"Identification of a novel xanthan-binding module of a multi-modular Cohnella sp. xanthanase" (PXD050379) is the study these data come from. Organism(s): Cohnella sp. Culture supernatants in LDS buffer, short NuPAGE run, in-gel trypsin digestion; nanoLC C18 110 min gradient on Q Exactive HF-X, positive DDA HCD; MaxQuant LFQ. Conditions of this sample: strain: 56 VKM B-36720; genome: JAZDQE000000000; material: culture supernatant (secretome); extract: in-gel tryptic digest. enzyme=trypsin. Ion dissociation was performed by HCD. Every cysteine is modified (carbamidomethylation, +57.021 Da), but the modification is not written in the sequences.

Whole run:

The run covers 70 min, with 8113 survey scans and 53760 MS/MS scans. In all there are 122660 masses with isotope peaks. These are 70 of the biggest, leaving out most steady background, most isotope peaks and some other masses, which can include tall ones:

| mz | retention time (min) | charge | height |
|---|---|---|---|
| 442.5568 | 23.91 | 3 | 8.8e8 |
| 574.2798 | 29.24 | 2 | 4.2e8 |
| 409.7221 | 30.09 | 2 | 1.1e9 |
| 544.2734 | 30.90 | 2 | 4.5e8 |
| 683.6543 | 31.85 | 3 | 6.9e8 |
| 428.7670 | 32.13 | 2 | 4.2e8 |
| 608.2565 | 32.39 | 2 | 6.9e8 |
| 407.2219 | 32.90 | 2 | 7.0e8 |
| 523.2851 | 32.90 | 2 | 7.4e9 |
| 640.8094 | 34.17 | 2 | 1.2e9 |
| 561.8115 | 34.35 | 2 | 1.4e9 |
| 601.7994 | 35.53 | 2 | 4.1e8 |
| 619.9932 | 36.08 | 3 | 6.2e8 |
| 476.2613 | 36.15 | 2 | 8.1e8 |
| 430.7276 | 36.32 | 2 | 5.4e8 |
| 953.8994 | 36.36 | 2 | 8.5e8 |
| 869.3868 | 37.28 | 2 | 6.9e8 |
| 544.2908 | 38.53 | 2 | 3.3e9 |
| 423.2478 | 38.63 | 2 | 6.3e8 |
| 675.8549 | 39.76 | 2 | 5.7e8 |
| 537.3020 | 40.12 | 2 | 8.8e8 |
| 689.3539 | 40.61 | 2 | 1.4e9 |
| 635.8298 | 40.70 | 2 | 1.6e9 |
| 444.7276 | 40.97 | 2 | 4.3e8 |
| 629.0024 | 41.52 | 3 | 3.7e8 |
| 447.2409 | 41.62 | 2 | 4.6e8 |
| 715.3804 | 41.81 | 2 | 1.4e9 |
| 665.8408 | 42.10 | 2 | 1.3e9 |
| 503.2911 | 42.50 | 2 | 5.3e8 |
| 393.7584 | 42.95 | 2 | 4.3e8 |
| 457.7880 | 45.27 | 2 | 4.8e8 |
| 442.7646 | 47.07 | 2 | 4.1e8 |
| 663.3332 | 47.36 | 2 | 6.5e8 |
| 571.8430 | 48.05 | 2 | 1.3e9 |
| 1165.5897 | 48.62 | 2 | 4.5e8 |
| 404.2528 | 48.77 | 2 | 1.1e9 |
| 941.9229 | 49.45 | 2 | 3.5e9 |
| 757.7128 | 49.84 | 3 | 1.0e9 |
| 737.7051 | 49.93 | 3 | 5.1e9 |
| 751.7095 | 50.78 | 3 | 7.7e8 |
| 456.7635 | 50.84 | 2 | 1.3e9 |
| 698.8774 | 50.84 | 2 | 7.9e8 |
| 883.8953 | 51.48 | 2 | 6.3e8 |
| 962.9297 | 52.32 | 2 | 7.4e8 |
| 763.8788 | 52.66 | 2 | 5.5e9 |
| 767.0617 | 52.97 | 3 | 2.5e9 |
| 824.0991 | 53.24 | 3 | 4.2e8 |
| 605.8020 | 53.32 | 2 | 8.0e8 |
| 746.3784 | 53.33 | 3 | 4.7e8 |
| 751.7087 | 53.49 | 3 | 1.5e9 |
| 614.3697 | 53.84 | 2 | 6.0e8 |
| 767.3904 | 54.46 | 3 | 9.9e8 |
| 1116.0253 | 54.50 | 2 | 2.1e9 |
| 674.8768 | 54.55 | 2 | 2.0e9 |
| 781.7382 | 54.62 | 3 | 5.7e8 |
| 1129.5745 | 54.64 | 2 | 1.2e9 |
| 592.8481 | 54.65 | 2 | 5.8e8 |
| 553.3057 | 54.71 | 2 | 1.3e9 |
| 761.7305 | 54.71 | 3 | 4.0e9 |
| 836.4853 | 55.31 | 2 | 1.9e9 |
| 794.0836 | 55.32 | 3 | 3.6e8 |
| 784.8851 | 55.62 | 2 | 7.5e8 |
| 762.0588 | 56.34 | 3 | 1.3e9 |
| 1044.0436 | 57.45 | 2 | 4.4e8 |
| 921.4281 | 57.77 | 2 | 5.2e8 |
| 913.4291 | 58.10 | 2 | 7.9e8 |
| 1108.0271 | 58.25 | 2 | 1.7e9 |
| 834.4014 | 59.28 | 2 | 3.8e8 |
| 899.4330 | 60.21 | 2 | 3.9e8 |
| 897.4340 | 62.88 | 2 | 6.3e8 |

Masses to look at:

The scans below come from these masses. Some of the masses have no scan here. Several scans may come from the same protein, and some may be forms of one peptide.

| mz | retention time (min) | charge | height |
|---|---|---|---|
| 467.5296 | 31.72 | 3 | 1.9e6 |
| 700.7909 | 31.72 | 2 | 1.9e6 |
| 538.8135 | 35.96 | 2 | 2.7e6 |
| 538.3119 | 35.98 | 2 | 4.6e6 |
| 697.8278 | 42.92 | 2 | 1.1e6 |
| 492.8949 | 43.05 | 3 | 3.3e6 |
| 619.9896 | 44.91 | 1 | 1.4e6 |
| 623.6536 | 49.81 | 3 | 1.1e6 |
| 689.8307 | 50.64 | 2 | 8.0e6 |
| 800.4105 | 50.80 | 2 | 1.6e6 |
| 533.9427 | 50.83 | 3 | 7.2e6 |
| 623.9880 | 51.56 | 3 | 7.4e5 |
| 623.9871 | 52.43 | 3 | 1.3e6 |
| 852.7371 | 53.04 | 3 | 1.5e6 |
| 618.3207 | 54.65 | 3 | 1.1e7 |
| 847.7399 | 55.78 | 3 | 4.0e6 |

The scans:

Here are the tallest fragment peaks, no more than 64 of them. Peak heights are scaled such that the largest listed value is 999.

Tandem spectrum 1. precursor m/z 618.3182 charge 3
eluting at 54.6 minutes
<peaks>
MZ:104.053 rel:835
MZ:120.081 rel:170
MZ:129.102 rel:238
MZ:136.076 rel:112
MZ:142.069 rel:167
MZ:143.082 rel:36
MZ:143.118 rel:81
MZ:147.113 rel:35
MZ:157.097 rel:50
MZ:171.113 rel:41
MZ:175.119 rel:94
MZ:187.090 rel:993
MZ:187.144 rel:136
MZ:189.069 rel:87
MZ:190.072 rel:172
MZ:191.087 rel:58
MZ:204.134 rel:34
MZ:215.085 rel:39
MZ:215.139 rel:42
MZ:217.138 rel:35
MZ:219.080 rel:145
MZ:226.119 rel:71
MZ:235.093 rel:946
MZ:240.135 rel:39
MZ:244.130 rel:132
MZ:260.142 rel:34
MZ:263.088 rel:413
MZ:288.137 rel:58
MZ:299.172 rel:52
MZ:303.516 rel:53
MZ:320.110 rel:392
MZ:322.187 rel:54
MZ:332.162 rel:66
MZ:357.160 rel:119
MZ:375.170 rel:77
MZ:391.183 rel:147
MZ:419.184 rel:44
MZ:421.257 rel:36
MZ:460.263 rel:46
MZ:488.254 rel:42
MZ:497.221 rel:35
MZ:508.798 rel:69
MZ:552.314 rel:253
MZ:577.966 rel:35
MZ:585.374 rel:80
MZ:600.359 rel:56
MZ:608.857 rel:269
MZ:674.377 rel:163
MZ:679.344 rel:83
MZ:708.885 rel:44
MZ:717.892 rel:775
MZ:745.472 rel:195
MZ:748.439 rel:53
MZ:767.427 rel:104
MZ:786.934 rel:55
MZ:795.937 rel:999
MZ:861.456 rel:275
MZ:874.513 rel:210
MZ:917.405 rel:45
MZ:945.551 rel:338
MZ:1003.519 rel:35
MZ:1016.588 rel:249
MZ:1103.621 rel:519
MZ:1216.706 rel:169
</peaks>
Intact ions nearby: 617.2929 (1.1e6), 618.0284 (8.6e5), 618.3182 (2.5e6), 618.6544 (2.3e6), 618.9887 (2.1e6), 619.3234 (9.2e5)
Identified fragments: 795.937 [y15++], 235.093 [a2], 104.053 [imm(M)], 717.892 [y13++], 1103.621 [y10], 263.088 [b2], 320.110 [b3], 945.551 [y8], 861.456 [y16++], 608.857 [y11++], 552.314 [y10++], 1016.588 [y9], 129.102 [GV-CO internal], 874.513 [y7], 745.472 [y6], 120.081 [imm(F)], 1216.706 [y11], 674.377 [y12++], 219.080 [SM internal], 244.130 [GVS internal], 767.427 [y14++], 175.119 [y1], 189.069 [MG internal], 375.170 [MGVS internal], 226.119 [GVS-H2O internal], 508.798 [y9++], 332.162 [SML internal], 288.137 [MGV internal], 191.087 [SM-CO internal], 786.934 [y15-H2O++], 322.187 [y2], 157.097 [GV internal], 708.885 [y13-H2O++], 143.082 [AA internal], 421.257 [y3]
Sequence: MMGVSMLSAAEKPVVFR
Estimated probability: 90%
From: LTA synthase family protein (KB449_17475, A0ABT6TIU6, Cohnella hashimotonis)

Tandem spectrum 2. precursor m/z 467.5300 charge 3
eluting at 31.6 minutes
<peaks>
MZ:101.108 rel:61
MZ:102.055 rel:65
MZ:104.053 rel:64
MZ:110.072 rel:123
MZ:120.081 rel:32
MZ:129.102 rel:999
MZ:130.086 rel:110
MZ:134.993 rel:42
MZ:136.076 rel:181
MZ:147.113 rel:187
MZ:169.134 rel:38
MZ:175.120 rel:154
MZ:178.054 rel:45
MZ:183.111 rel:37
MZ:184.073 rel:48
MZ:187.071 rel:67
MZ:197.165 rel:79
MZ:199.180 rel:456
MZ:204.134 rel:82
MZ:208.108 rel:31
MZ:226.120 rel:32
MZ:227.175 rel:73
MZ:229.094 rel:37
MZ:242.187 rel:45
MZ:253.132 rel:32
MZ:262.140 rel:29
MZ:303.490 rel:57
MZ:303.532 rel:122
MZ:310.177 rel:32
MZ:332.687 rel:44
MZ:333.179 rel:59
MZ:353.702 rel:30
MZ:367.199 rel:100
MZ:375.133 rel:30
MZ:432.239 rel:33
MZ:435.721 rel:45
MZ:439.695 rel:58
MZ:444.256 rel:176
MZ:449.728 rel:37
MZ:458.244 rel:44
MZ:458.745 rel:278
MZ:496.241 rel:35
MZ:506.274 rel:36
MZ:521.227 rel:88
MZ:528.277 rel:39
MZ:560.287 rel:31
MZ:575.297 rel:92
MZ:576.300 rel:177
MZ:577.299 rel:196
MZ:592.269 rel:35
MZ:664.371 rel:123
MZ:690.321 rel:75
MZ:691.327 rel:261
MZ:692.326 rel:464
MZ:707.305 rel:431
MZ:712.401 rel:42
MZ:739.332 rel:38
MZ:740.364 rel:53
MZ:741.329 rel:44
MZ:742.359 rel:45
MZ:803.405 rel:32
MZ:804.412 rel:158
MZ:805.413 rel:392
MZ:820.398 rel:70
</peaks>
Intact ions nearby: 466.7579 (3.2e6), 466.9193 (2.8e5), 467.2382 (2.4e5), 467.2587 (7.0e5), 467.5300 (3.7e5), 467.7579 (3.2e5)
Identified fragments: 129.102 [y1-H2O], 147.113 [y1], 136.076 [imm(Y)], 110.072 [imm(H)], 130.086 [y1-NH3], 367.199 [y3], 521.227 [y8++], 204.134 [y2], 102.055 [imm(E)], 104.053 [imm(M)], 101.108 [imm(K)], 439.695 [y7++], 741.329 [y6], 229.094 [b2], 496.241 [y4]
Sequence: NNMYHNMEYGK
Estimated probability: 99%
From: LTA synthase family protein (KB449_17475, A0ABT6TIU6, Cohnella hashimotonis)

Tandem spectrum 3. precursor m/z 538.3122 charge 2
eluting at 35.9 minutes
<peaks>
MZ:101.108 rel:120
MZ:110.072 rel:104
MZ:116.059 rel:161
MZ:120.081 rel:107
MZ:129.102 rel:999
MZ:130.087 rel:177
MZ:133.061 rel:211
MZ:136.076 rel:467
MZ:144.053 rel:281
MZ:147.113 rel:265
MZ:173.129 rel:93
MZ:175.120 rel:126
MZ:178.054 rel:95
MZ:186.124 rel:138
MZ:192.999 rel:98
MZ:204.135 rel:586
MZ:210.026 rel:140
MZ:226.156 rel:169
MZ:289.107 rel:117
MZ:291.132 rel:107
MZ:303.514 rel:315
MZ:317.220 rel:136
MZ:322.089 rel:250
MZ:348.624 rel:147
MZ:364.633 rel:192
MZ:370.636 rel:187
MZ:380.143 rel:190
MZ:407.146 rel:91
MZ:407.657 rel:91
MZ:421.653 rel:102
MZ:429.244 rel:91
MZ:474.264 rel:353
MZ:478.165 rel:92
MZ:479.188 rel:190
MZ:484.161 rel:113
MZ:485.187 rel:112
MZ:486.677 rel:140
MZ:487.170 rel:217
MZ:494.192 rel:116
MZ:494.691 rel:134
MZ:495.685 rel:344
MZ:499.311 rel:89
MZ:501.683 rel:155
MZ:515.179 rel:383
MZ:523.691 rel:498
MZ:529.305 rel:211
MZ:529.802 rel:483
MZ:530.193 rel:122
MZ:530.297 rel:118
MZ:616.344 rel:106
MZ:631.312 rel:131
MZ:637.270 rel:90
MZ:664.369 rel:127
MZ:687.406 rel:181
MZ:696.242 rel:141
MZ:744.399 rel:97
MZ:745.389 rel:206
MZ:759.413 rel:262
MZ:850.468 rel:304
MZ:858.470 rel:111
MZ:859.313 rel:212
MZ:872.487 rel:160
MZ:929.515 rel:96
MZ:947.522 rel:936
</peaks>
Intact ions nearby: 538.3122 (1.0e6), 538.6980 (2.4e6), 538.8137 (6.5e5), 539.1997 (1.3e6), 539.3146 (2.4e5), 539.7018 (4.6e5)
Identified fragments: 129.102 [y1-H2O], 947.522 [y8], 204.135 [y2], 529.802 [parent-NH3++], 136.076 [imm(Y)], 474.264 [y8++], 850.468 [y7], 147.113 [y1], 759.413 [b6], 529.305 [parent-H2O++], 687.406 [y6], 130.087 [y1-NH3], 226.156 [b2], 872.487 [b7], 186.124 [y2-H2O], 317.220 [y3], 631.312 [PYEQL internal], 101.108 [a1], 744.399 [PYEQLL internal], 929.515 [b8]
Sequence: KPYEQLLGK
Estimated probability: 99%
From: LTA synthase family protein (KB449_17475, A0ABT6TIU6, Cohnella hashimotonis)

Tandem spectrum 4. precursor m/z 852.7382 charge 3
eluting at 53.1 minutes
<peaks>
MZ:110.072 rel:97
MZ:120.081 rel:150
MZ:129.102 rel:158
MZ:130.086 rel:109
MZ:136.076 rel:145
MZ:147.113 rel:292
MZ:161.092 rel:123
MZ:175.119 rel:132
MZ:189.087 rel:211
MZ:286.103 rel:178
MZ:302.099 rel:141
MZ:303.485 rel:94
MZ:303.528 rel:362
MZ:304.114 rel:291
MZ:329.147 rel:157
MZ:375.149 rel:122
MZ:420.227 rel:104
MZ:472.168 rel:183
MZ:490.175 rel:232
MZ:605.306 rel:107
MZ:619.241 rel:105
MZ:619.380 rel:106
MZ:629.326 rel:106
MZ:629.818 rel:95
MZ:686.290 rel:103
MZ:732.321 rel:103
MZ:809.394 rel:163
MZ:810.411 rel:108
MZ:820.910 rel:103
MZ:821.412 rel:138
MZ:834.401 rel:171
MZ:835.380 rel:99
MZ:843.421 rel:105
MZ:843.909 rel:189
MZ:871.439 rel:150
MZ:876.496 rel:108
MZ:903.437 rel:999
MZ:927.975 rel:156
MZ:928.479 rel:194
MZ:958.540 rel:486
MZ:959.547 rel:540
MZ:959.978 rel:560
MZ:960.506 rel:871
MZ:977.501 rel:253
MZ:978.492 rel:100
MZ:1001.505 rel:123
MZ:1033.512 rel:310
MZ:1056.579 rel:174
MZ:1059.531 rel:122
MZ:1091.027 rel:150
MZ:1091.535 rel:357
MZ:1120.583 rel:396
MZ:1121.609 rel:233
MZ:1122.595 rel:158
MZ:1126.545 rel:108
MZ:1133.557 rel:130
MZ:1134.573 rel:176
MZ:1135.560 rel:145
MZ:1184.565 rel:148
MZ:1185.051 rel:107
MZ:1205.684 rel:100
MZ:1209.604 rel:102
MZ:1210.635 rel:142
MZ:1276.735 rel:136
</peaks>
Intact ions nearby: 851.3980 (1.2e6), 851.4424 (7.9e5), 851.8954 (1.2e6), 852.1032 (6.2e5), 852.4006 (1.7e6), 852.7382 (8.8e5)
Identified fragments: 903.437 [y16++], 959.978 [y17++], 1120.583 [y10], 1091.535 [y19++ isotope], 1033.512 [y18++], 304.114 [b3], 490.175 [b5], 189.087 [b2], 928.479 [y17-CH4SO++ isotope], 843.909 [y15-H2O++], 472.168 [b5-H2O], 286.103 [b3-H2O], 1056.579 [y10-CH4SO], 809.394 [y14++], 927.975 [y17-CH4SO++], 1091.027 [y19++], 120.081 [imm(F)], 871.439 [y16-CH4SO++], 302.099 [DAD internal], 175.119 [y1], 161.092 [a2], 375.149 [b4], 1126.545 [y20++], 876.496 [y8], 629.326 [y11++], 619.241 [b6-H2O], 732.321 [b7-H2O], 110.072 [imm(H)]
Sequence: TSDADFLTSCSLHPM(+15.99)PTGSVFIR selected as M+1
Estimated probability: 95%
From: LTA synthase family protein (KB449_17475, A0ABT6TIU6, Cohnella hashimotonis)

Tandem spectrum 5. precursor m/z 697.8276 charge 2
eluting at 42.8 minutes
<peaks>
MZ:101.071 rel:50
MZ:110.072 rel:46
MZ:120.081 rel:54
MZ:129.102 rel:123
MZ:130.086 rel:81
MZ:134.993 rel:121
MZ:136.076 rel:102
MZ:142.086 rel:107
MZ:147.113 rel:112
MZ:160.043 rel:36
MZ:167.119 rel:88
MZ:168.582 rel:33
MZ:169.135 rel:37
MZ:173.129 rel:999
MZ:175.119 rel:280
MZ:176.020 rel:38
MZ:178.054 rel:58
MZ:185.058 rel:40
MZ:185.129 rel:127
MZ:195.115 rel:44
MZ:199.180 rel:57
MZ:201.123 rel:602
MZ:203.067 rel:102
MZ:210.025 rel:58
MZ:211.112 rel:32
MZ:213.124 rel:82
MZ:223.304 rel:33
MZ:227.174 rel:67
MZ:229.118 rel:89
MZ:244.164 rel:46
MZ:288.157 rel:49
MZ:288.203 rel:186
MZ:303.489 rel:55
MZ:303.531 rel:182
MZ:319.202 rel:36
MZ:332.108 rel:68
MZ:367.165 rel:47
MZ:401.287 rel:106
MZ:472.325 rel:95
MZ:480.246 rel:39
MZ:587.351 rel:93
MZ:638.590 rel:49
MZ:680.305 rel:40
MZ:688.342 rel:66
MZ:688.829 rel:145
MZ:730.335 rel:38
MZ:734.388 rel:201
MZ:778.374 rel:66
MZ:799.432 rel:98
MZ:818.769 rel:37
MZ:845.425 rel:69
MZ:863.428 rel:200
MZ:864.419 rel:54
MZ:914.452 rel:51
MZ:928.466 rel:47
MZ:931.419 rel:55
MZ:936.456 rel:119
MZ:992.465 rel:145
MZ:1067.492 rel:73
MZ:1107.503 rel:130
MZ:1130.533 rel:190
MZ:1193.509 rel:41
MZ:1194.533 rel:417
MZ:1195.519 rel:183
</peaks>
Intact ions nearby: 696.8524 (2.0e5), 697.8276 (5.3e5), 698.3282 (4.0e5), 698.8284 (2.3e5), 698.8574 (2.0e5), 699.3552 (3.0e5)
Identified fragments: 173.129 [a2], 201.123 [b2], 1194.533 [y10], 175.119 [y1], 734.388 [y6], 863.428 [y7], 1130.533 [y10-CH4SO], 288.203 [y2], 688.829 [parent-H2O++], 992.465 [y8], 1107.503 [y9], 185.129 [AI internal], 401.287 [y3], 203.067 [SD internal], 799.432 [y7-CH4SO], 472.325 [y4], 587.351 [y5], 845.425 [y7-H2O], 332.108 [SDE internal], 227.174 [II internal], 199.180 [II-CO internal], 288.157 [b3]
Sequence: SLSDEEM(+15.99)DAIIR
Estimated probability: 99%
From: LTA synthase family protein (KB449_17475, A0ABT6TIU6, Cohnella hashimotonis)

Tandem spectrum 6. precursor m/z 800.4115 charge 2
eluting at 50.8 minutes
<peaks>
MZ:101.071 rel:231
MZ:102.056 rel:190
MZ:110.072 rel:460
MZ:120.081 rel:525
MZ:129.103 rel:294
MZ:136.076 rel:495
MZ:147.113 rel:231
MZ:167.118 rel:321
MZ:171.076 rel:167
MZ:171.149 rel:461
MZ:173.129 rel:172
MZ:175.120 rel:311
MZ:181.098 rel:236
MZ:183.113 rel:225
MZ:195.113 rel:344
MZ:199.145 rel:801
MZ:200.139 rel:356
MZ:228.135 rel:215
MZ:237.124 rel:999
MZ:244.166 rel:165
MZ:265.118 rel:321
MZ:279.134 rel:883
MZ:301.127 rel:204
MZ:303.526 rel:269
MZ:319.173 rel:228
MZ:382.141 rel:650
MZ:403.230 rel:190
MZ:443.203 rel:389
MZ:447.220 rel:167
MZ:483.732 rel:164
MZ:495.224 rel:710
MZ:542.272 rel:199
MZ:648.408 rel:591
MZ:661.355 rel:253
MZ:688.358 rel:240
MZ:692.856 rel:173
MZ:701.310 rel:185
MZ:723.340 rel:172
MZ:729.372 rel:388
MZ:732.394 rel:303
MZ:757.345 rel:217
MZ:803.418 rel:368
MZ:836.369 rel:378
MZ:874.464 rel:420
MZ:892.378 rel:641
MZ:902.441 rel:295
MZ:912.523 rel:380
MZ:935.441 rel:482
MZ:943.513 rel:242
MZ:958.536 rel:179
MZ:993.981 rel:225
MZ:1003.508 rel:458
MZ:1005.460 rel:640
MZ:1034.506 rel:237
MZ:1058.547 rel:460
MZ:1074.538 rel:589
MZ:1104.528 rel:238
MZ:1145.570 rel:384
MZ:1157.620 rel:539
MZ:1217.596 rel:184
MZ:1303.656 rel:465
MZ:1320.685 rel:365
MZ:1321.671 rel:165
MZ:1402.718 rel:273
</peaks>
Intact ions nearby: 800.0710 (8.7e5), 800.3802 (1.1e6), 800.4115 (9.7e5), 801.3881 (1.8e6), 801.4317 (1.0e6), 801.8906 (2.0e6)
Identified fragments: 1157.620 [y11], 136.076 [imm(Y)], 1303.656 [y12-NH3], 110.072 [imm(H)], 1058.547 [y10], 443.203 [b4], 729.372 [y13++], 1320.685 [y12], 175.120 [y1], 943.513 [y9], 688.358 [y6], 542.272 [b5], 102.056 [imm(E)]
Sequence: AAHYVDAAIGELVDR
Estimated probability: 99%
From: LTA synthase family protein (KB449_17475, A0ABT6TIU6, Cohnella hashimotonis)

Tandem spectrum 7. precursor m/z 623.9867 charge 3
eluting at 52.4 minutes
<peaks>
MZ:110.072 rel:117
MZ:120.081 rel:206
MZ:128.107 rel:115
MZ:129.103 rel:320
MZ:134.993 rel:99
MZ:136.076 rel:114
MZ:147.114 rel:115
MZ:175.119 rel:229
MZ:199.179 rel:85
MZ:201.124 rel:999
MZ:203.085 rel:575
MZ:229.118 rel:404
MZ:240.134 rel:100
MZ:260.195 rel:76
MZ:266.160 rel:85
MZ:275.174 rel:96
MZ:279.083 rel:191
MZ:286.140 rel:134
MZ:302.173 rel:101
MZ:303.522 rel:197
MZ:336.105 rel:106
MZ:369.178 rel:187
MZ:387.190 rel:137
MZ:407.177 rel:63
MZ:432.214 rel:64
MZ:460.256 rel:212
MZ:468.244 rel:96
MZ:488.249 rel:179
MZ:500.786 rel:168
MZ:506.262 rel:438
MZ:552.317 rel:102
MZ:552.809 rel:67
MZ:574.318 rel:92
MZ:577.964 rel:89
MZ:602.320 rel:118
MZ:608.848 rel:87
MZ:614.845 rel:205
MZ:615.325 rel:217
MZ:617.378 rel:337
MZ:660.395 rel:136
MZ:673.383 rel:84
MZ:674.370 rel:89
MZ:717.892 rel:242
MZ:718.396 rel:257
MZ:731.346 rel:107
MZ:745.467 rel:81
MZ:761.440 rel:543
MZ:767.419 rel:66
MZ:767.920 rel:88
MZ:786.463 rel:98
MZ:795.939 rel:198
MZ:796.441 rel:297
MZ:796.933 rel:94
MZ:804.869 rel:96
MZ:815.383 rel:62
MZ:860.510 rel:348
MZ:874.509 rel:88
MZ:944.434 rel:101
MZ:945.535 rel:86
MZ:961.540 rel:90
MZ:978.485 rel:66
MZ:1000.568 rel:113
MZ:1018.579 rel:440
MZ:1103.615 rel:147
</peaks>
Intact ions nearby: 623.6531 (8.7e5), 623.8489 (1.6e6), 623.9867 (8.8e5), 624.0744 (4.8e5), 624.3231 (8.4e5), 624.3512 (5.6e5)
Identified fragments: 617.378 [y5], 796.441 [y15++ isotope], 718.396 [y13++ isotope], 717.892 [y13++], 175.119 [y1], 120.081 [imm(F)], 795.939 [y15++], 279.083 [b2], 1103.615 [y10], 602.320 [parent-CH4SO+++], 336.105 [b3], 552.317 [y10++], 674.370 [y12++], 767.920 [y14++ isotope], 874.509 [y7], 608.848 [y11++], 945.535 [y8], 745.467 [y6], 767.419 [y14++]
Sequence: MM(+15.99)GVSMLSAAEKPVVFR selected as M+1
Estimated probability: 65%
Runners-up: M(+15.99)MGVSMLSAAEKPVVFR selected as M+1 (prob. 35%)
Positional isomers that this scan does not fully resolve.
From: LTA synthase family protein (KB449_17475, A0ABT6TIU6, Cohnella hashimotonis)

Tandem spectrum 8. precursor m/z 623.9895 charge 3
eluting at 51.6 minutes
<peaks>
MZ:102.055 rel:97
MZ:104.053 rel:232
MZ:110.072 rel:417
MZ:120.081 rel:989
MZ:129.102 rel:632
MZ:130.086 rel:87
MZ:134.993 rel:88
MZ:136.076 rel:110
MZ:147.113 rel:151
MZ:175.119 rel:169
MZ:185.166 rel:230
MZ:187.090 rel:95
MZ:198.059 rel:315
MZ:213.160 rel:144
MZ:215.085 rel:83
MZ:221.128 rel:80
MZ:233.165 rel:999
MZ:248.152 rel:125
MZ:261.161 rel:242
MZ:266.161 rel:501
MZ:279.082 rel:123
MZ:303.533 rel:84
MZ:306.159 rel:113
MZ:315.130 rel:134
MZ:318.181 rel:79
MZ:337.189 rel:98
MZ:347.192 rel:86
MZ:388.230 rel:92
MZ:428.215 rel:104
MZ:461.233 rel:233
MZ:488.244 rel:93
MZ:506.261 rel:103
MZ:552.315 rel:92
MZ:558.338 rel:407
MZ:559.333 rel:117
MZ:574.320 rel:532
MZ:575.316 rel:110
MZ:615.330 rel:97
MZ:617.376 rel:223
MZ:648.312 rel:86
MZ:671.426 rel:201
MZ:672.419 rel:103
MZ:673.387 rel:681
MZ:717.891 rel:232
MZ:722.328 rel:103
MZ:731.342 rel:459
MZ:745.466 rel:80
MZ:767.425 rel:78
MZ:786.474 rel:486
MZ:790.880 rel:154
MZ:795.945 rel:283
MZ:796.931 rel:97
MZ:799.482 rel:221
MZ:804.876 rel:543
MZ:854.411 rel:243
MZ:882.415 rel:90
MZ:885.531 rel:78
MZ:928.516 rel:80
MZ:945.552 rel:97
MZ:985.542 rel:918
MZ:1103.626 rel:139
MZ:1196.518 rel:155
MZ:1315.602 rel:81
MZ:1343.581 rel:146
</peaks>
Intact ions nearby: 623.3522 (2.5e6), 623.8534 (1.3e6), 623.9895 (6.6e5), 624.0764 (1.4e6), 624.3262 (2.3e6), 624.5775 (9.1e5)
Identified fragments: 120.081 [imm(F)], 795.945 [y15++], 104.053 [imm(M)], 717.891 [y13++], 617.376 [y5], 175.119 [y1], 1103.626 [y10], 279.082 [b2], 102.055 [imm(E)], 945.552 [y8], 552.315 [y10++], 215.085 [b2-CH4SO], 928.516 [y8-NH3], 745.466 [y6], 767.425 [y14++]
Sequence: MM(+15.99)GVSMLSAAEKPVVFR selected as M+1
Estimated probability: 70%
Runners-up: M(+15.99)MGVSMLSAAEKPVVFR selected as M+1 (prob. 25%)
Positional isomers that this scan does not fully resolve.
From: LTA synthase family protein (KB449_17475, A0ABT6TIU6, Cohnella hashimotonis)

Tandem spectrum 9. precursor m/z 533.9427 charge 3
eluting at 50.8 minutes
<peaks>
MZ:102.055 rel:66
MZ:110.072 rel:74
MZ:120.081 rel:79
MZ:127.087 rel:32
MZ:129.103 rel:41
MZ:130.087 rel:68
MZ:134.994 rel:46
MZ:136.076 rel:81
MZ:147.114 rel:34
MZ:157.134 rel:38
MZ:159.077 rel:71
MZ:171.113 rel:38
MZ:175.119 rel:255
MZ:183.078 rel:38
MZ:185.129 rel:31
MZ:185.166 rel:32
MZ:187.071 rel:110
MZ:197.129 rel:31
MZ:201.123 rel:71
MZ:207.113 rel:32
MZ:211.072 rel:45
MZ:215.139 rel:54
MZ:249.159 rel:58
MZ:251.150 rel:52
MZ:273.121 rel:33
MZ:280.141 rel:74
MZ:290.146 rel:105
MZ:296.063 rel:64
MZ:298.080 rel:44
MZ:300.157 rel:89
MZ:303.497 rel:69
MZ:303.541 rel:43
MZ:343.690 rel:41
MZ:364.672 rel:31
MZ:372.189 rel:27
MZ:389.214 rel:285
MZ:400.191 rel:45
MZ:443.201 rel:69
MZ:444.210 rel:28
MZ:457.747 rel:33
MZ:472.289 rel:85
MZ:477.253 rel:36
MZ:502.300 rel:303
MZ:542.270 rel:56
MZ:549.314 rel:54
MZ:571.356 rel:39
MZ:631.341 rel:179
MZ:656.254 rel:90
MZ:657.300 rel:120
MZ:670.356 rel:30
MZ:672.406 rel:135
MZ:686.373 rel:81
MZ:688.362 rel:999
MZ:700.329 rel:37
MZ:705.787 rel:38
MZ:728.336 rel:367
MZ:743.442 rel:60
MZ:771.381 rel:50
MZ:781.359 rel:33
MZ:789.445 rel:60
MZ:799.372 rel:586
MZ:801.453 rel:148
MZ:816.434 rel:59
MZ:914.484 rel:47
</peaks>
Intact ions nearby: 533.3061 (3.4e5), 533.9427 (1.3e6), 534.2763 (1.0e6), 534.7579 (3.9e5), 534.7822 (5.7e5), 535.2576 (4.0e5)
The same neutral mass as scan 6, in a different charge state and at about the same time. Shared peaks include scan 6's b4, b5, y1 and y6.
Identified fragments: 688.362 [y6], 799.372 [b8], 728.336 [b7], 502.300 [y4], 389.214 [y3], 175.119 [y1], 631.341 [y5], 801.453 [y7], 657.300 [b6], 187.071 [DA internal], 290.146 [y2], 300.157 [IGE internal], 136.076 [imm(Y)], 110.072 [imm(H)], 280.141 [b3], 159.077 [DA-CO internal], 443.201 [b4], 102.055 [imm(E)], 542.270 [b5], 771.381 [a8], 400.191 [b8++], 157.134 [AI-CO internal], 171.113 [IG internal], 781.359 [b8-H2O], 273.121 [y2-NH3], 185.129 [AI internal], 364.672 [b7++], 670.356 [y6-H2O], 372.189 [y3-NH3]
Sequence: AAHYVDAAIGELVDR
Estimated probability: 99%
From: LTA synthase family protein (KB449_17475, A0ABT6TIU6, Cohnella hashimotonis)

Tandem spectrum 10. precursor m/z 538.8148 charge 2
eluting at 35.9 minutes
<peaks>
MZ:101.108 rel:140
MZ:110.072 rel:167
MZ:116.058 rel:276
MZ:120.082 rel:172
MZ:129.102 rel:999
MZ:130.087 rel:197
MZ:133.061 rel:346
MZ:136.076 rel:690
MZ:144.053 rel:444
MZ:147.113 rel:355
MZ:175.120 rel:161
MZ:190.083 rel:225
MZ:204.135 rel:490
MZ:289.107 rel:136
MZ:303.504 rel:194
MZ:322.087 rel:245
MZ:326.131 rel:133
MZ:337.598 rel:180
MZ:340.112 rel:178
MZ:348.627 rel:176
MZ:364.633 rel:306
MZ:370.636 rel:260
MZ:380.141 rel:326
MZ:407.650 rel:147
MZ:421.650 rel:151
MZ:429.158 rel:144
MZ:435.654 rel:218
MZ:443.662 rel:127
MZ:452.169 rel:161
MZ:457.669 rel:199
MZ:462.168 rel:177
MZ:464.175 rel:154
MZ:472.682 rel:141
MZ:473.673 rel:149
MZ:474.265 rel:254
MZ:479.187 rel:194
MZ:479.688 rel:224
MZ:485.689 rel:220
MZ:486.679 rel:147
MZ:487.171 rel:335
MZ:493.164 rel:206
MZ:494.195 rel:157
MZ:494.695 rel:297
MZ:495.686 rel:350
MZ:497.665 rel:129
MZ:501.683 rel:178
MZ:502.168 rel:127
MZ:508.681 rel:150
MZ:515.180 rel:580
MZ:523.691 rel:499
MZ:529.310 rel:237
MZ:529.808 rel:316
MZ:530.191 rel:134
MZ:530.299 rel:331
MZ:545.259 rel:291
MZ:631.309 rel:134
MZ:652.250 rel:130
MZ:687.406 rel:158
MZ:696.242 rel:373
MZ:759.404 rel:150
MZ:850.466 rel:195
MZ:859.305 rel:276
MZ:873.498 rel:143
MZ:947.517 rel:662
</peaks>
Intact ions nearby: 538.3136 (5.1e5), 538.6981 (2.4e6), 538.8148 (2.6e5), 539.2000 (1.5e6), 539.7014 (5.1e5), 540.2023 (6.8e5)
Identified fragments: 129.102 [y1-H2O], 136.076 [imm(Y)], 947.517 [y8], 204.135 [y2], 147.113 [y1], 529.808 [parent-H2O++ isotope], 474.265 [y8++], 529.310 [parent-H2O++], 130.087 [y1-NH3], 850.466 [y7], 687.406 [y6], 759.404 [b6], 101.108 [a1], 631.309 [PYEQL internal]
Sequence: KPYEQLLGK selected as M+1
Estimated probability: 99%
From: LTA synthase family protein (KB449_17475, A0ABT6TIU6, Cohnella hashimotonis)

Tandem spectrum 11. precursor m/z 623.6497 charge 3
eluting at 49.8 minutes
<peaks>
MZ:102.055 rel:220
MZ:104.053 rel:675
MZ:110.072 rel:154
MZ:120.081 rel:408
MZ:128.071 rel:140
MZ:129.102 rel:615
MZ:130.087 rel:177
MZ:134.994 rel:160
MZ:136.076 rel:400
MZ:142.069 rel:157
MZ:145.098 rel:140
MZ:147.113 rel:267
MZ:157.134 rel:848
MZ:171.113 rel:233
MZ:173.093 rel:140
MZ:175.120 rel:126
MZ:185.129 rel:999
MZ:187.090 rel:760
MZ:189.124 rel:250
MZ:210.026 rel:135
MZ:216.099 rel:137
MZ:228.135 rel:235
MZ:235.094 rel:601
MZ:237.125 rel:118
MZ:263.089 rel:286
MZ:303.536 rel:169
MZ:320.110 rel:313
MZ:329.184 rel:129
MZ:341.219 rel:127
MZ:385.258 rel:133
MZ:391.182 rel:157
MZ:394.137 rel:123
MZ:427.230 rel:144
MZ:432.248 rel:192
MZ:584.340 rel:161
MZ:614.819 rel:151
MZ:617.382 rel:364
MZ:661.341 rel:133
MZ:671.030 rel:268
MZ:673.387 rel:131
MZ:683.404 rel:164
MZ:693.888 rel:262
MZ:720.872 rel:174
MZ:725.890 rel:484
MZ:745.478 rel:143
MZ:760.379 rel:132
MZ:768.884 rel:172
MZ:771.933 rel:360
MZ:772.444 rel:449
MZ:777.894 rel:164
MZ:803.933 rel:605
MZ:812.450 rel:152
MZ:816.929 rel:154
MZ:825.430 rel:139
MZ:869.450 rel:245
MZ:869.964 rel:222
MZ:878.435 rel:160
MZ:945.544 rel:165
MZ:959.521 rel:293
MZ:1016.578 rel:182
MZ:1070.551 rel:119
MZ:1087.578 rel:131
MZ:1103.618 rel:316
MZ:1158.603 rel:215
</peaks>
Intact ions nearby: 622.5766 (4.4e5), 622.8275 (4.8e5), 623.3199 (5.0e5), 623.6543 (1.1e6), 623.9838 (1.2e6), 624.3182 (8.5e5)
Compared with scan 1, this peptide measures about 15.99 Da heavier. Recurring here: scan 1's b2, b3, y1, y6, y8, y9 and y10. Moved by the same mass, divided by the ion's charge: scan 1's y13++ to 725.890, y15++ to 803.933, y16++ to 869.450.
Identified fragments: 104.053 [imm(M)], 803.933 [y15++], 235.094 [a2], 725.890 [y13++], 120.081 [imm(F)], 617.382 [y5], 771.933 [y15-CH4SO++], 1103.618 [y10], 320.110 [b3], 263.089 [b2], 693.888 [y13-CH4SO++], 869.450 [y16++], 102.055 [imm(E)], 1016.578 [y9], 945.544 [y8], 745.478 [y6], 329.184 [AEK internal], 175.120 [y1]
Sequence: MMGVSM(+15.99)LSAAEKPVVFR
Estimated probability: 90%
From: LTA synthase family protein (KB449_17475, A0ABT6TIU6, Cohnella hashimotonis)

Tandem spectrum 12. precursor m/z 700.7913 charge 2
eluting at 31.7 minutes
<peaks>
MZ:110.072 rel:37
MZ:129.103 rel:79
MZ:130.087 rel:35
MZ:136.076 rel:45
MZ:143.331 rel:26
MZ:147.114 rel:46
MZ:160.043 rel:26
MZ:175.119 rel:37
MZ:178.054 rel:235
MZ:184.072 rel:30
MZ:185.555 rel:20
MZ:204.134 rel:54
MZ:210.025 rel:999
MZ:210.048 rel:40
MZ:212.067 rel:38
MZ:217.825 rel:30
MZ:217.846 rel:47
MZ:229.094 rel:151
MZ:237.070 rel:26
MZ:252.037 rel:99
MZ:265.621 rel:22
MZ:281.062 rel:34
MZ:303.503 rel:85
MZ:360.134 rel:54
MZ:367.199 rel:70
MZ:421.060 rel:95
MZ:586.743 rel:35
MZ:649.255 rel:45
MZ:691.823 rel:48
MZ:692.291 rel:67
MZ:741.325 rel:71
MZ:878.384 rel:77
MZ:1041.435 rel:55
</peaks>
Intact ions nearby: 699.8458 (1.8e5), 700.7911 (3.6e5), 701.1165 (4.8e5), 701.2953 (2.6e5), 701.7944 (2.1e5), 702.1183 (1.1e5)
The same neutral mass as scan 2, in a different charge state and at about the same time. Shared peaks include scan 2's b2, y1, y2, y3 and y6.
Identified fragments: 229.094 [b2], 129.103 [y1-H2O], 878.384 [y7], 741.325 [y6], 367.199 [y3], 204.134 [y2], 360.134 [b3], 147.114 [y1], 136.076 [imm(Y)], 212.067 [b2-NH3], 110.072 [imm(H)], 586.743 [y9++], 130.087 [y1-NH3]
Sequence: NNMYHNMEYGK
Estimated probability: 99%
From: LTA synthase family protein (KB449_17475, A0ABT6TIU6, Cohnella hashimotonis)

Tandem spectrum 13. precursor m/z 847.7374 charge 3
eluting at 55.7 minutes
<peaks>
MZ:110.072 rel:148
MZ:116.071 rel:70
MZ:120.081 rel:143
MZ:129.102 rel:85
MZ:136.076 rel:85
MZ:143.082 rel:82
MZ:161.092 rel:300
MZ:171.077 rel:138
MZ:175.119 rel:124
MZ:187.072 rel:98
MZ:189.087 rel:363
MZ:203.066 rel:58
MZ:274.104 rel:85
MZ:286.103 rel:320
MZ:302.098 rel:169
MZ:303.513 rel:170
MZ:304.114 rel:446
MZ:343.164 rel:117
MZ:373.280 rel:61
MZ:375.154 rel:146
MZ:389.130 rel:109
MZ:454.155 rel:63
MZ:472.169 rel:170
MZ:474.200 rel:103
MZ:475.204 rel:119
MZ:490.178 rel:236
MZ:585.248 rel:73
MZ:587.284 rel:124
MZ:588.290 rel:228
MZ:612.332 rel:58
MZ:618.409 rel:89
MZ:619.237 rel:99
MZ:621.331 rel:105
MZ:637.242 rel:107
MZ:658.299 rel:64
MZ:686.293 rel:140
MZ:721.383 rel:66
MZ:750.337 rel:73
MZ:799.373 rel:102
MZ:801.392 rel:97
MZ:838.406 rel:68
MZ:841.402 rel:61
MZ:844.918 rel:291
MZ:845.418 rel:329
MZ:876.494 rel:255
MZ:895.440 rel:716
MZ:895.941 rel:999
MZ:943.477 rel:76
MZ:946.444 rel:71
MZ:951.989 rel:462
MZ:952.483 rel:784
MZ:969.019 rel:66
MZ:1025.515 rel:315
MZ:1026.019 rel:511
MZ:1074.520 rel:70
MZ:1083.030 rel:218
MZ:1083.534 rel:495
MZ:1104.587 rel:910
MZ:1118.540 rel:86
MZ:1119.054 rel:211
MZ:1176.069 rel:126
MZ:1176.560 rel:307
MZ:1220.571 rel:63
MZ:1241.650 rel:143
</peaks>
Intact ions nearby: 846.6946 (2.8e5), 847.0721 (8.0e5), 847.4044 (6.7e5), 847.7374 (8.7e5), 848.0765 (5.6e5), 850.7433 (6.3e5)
Identified fragments: 895.941 [y16++ isotope], 1104.587 [y10], 952.483 [y17++ isotope], 895.440 [y16++], 1026.019 [y18++ isotope], 1083.534 [y19++ isotope], 951.989 [y17++], 304.114 [b3], 189.087 [b2], 845.418 [y15++ isotope], 286.103 [b3-H2O], 1025.515 [y18++], 1176.560 [y21++ isotope], 161.092 [a2], 844.918 [y15++], 876.494 [y8], 490.178 [b5], 1083.030 [y19++], 472.169 [b5-H2O], 302.098 [DAD internal], 110.072 [imm(H)], 375.154 [b4], 120.081 [imm(F)], 1241.650 [y11], 171.077 [b2-H2O], 1176.069 [y21++], 175.119 [y1], 343.164 [PTGS internal], 389.130 [SDAD internal], 637.242 [b6], 621.331 [y11++], 619.237 [b6-H2O], 187.072 [DA internal], 801.392 [y14++], 1118.540 [y20++], 274.104 [SDA internal], 943.477 [y17-NH3++], 750.337 [b7], 1074.520 [y19-NH3++], 721.383 [y13++], 841.402 [parent-NH3+++], 203.066 [SD internal]
Sequence: TSDADFLTSCSLHPMPTGSVFIR selected as M+2
Estimated probability: 99%
From: LTA synthase family protein (KB449_17475, A0ABT6TIU6, Cohnella hashimotonis)

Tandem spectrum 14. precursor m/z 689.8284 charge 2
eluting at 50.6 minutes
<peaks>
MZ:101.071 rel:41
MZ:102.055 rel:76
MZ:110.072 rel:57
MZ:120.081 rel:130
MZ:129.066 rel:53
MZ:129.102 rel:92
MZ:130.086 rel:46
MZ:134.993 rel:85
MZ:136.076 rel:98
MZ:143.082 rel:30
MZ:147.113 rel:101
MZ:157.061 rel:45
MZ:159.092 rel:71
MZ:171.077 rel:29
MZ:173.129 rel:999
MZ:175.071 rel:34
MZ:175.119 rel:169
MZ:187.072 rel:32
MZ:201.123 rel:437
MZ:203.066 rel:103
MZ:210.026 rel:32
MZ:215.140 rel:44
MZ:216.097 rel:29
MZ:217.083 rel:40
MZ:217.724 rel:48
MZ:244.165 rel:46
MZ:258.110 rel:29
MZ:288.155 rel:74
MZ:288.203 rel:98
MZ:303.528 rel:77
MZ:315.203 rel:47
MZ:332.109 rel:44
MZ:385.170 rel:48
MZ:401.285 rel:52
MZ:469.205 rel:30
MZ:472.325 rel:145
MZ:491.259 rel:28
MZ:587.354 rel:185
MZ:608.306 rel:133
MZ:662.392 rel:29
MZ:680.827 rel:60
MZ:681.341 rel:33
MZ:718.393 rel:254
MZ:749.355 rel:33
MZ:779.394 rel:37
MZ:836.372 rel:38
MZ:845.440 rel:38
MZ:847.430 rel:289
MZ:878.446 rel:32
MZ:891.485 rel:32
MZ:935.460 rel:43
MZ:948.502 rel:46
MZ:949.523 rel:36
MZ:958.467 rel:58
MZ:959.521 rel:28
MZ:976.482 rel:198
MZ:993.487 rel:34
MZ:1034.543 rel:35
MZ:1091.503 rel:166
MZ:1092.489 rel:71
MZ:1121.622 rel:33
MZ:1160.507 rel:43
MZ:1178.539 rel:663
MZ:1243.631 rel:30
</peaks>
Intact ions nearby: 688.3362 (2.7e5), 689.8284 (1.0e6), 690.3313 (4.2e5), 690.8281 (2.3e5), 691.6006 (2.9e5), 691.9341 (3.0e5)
Relative to scan 5, the neutral mass is about 16.00 Da lighter. Shared peaks include that scan's b2, b3, y1, y2, y3, y4 and y5. Moved by the same mass: scan 5's y6 to 718.393, y7 to 847.430, y8 to 976.482, y9 to 1091.503, y10 to 1178.539.
Identified fragments: 173.129 [a2], 1178.539 [y10], 201.123 [b2], 847.430 [y7], 718.393 [y6], 976.482 [y8], 587.354 [y5], 175.119 [y1], 1091.503 [y9], 472.325 [y4], 203.066 [SD internal], 288.203 [y2], 102.055 [imm(E)], 288.155 [b3], 680.827 [parent-H2O++], 958.467 [y8-H2O], 401.285 [y3], 385.170 [b4-H2O], 332.109 [SDE internal], 175.071 [SD-CO internal], 187.072 [DA internal]
Sequence: SLSDEEMDAIIR
Estimated probability: 99%
From: LTA synthase family protein (KB449_17475, A0ABT6TIU6, Cohnella hashimotonis)

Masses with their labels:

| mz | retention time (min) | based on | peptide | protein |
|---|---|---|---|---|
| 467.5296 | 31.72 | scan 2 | NNMYHNMEYGK | LTA synthase family protein (A0ABT6TIU6) |
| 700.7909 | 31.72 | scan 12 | NNMYHNMEYGK | LTA synthase family protein (A0ABT6TIU6) |
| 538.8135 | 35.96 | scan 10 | KPYEQLLGK selected as M+1 | LTA synthase family protein (A0ABT6TIU6) |
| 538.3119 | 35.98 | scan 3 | KPYEQLLGK | LTA synthase family protein (A0ABT6TIU6) |
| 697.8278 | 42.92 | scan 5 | SLSDEEM(+15.99)DAIIR | LTA synthase family protein (A0ABT6TIU6) |
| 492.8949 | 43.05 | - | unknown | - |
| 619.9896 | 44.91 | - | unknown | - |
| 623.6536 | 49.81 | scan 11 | MMGVSM(+15.99)LSAAEKPVVFR | LTA synthase family protein (A0ABT6TIU6) |
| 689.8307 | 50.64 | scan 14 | SLSDEEMDAIIR | LTA synthase family protein (A0ABT6TIU6) |
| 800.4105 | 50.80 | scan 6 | AAHYVDAAIGELVDR | LTA synthase family protein (A0ABT6TIU6) |
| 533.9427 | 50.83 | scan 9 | AAHYVDAAIGELVDR | LTA synthase family protein (A0ABT6TIU6) |
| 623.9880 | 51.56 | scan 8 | MM(+15.99)GVSMLSAAEKPVVFR selected as M+1 (site uncertain) | LTA synthase family protein (A0ABT6TIU6) |
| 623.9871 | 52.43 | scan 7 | MM(+15.99)GVSMLSAAEKPVVFR selected as M+1 (site uncertain) | LTA synthase family protein (A0ABT6TIU6) |
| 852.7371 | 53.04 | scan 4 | TSDADFLTSCSLHPM(+15.99)PTGSVFIR selected as M+1 | LTA synthase family protein (A0ABT6TIU6) |
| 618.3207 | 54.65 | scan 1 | MMGVSMLSAAEKPVVFR | LTA synthase family protein (A0ABT6TIU6) |
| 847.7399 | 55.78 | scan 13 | TSDADFLTSCSLHPMPTGSVFIR selected as M+2 | LTA synthase family protein (A0ABT6TIU6) |

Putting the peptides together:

- Scans 1, 2, 3, 4, 5, 6, 7, 8, 9, 10, 11, 12, 13 and 14: 6 peptides of LTA synthase family protein (KB449_17475, A0ABT6TIU6, Cohnella hashimotonis). These scans cover residues 330-352, 386-396, 472-486, 512-532 and 575-591 of its 660 residues.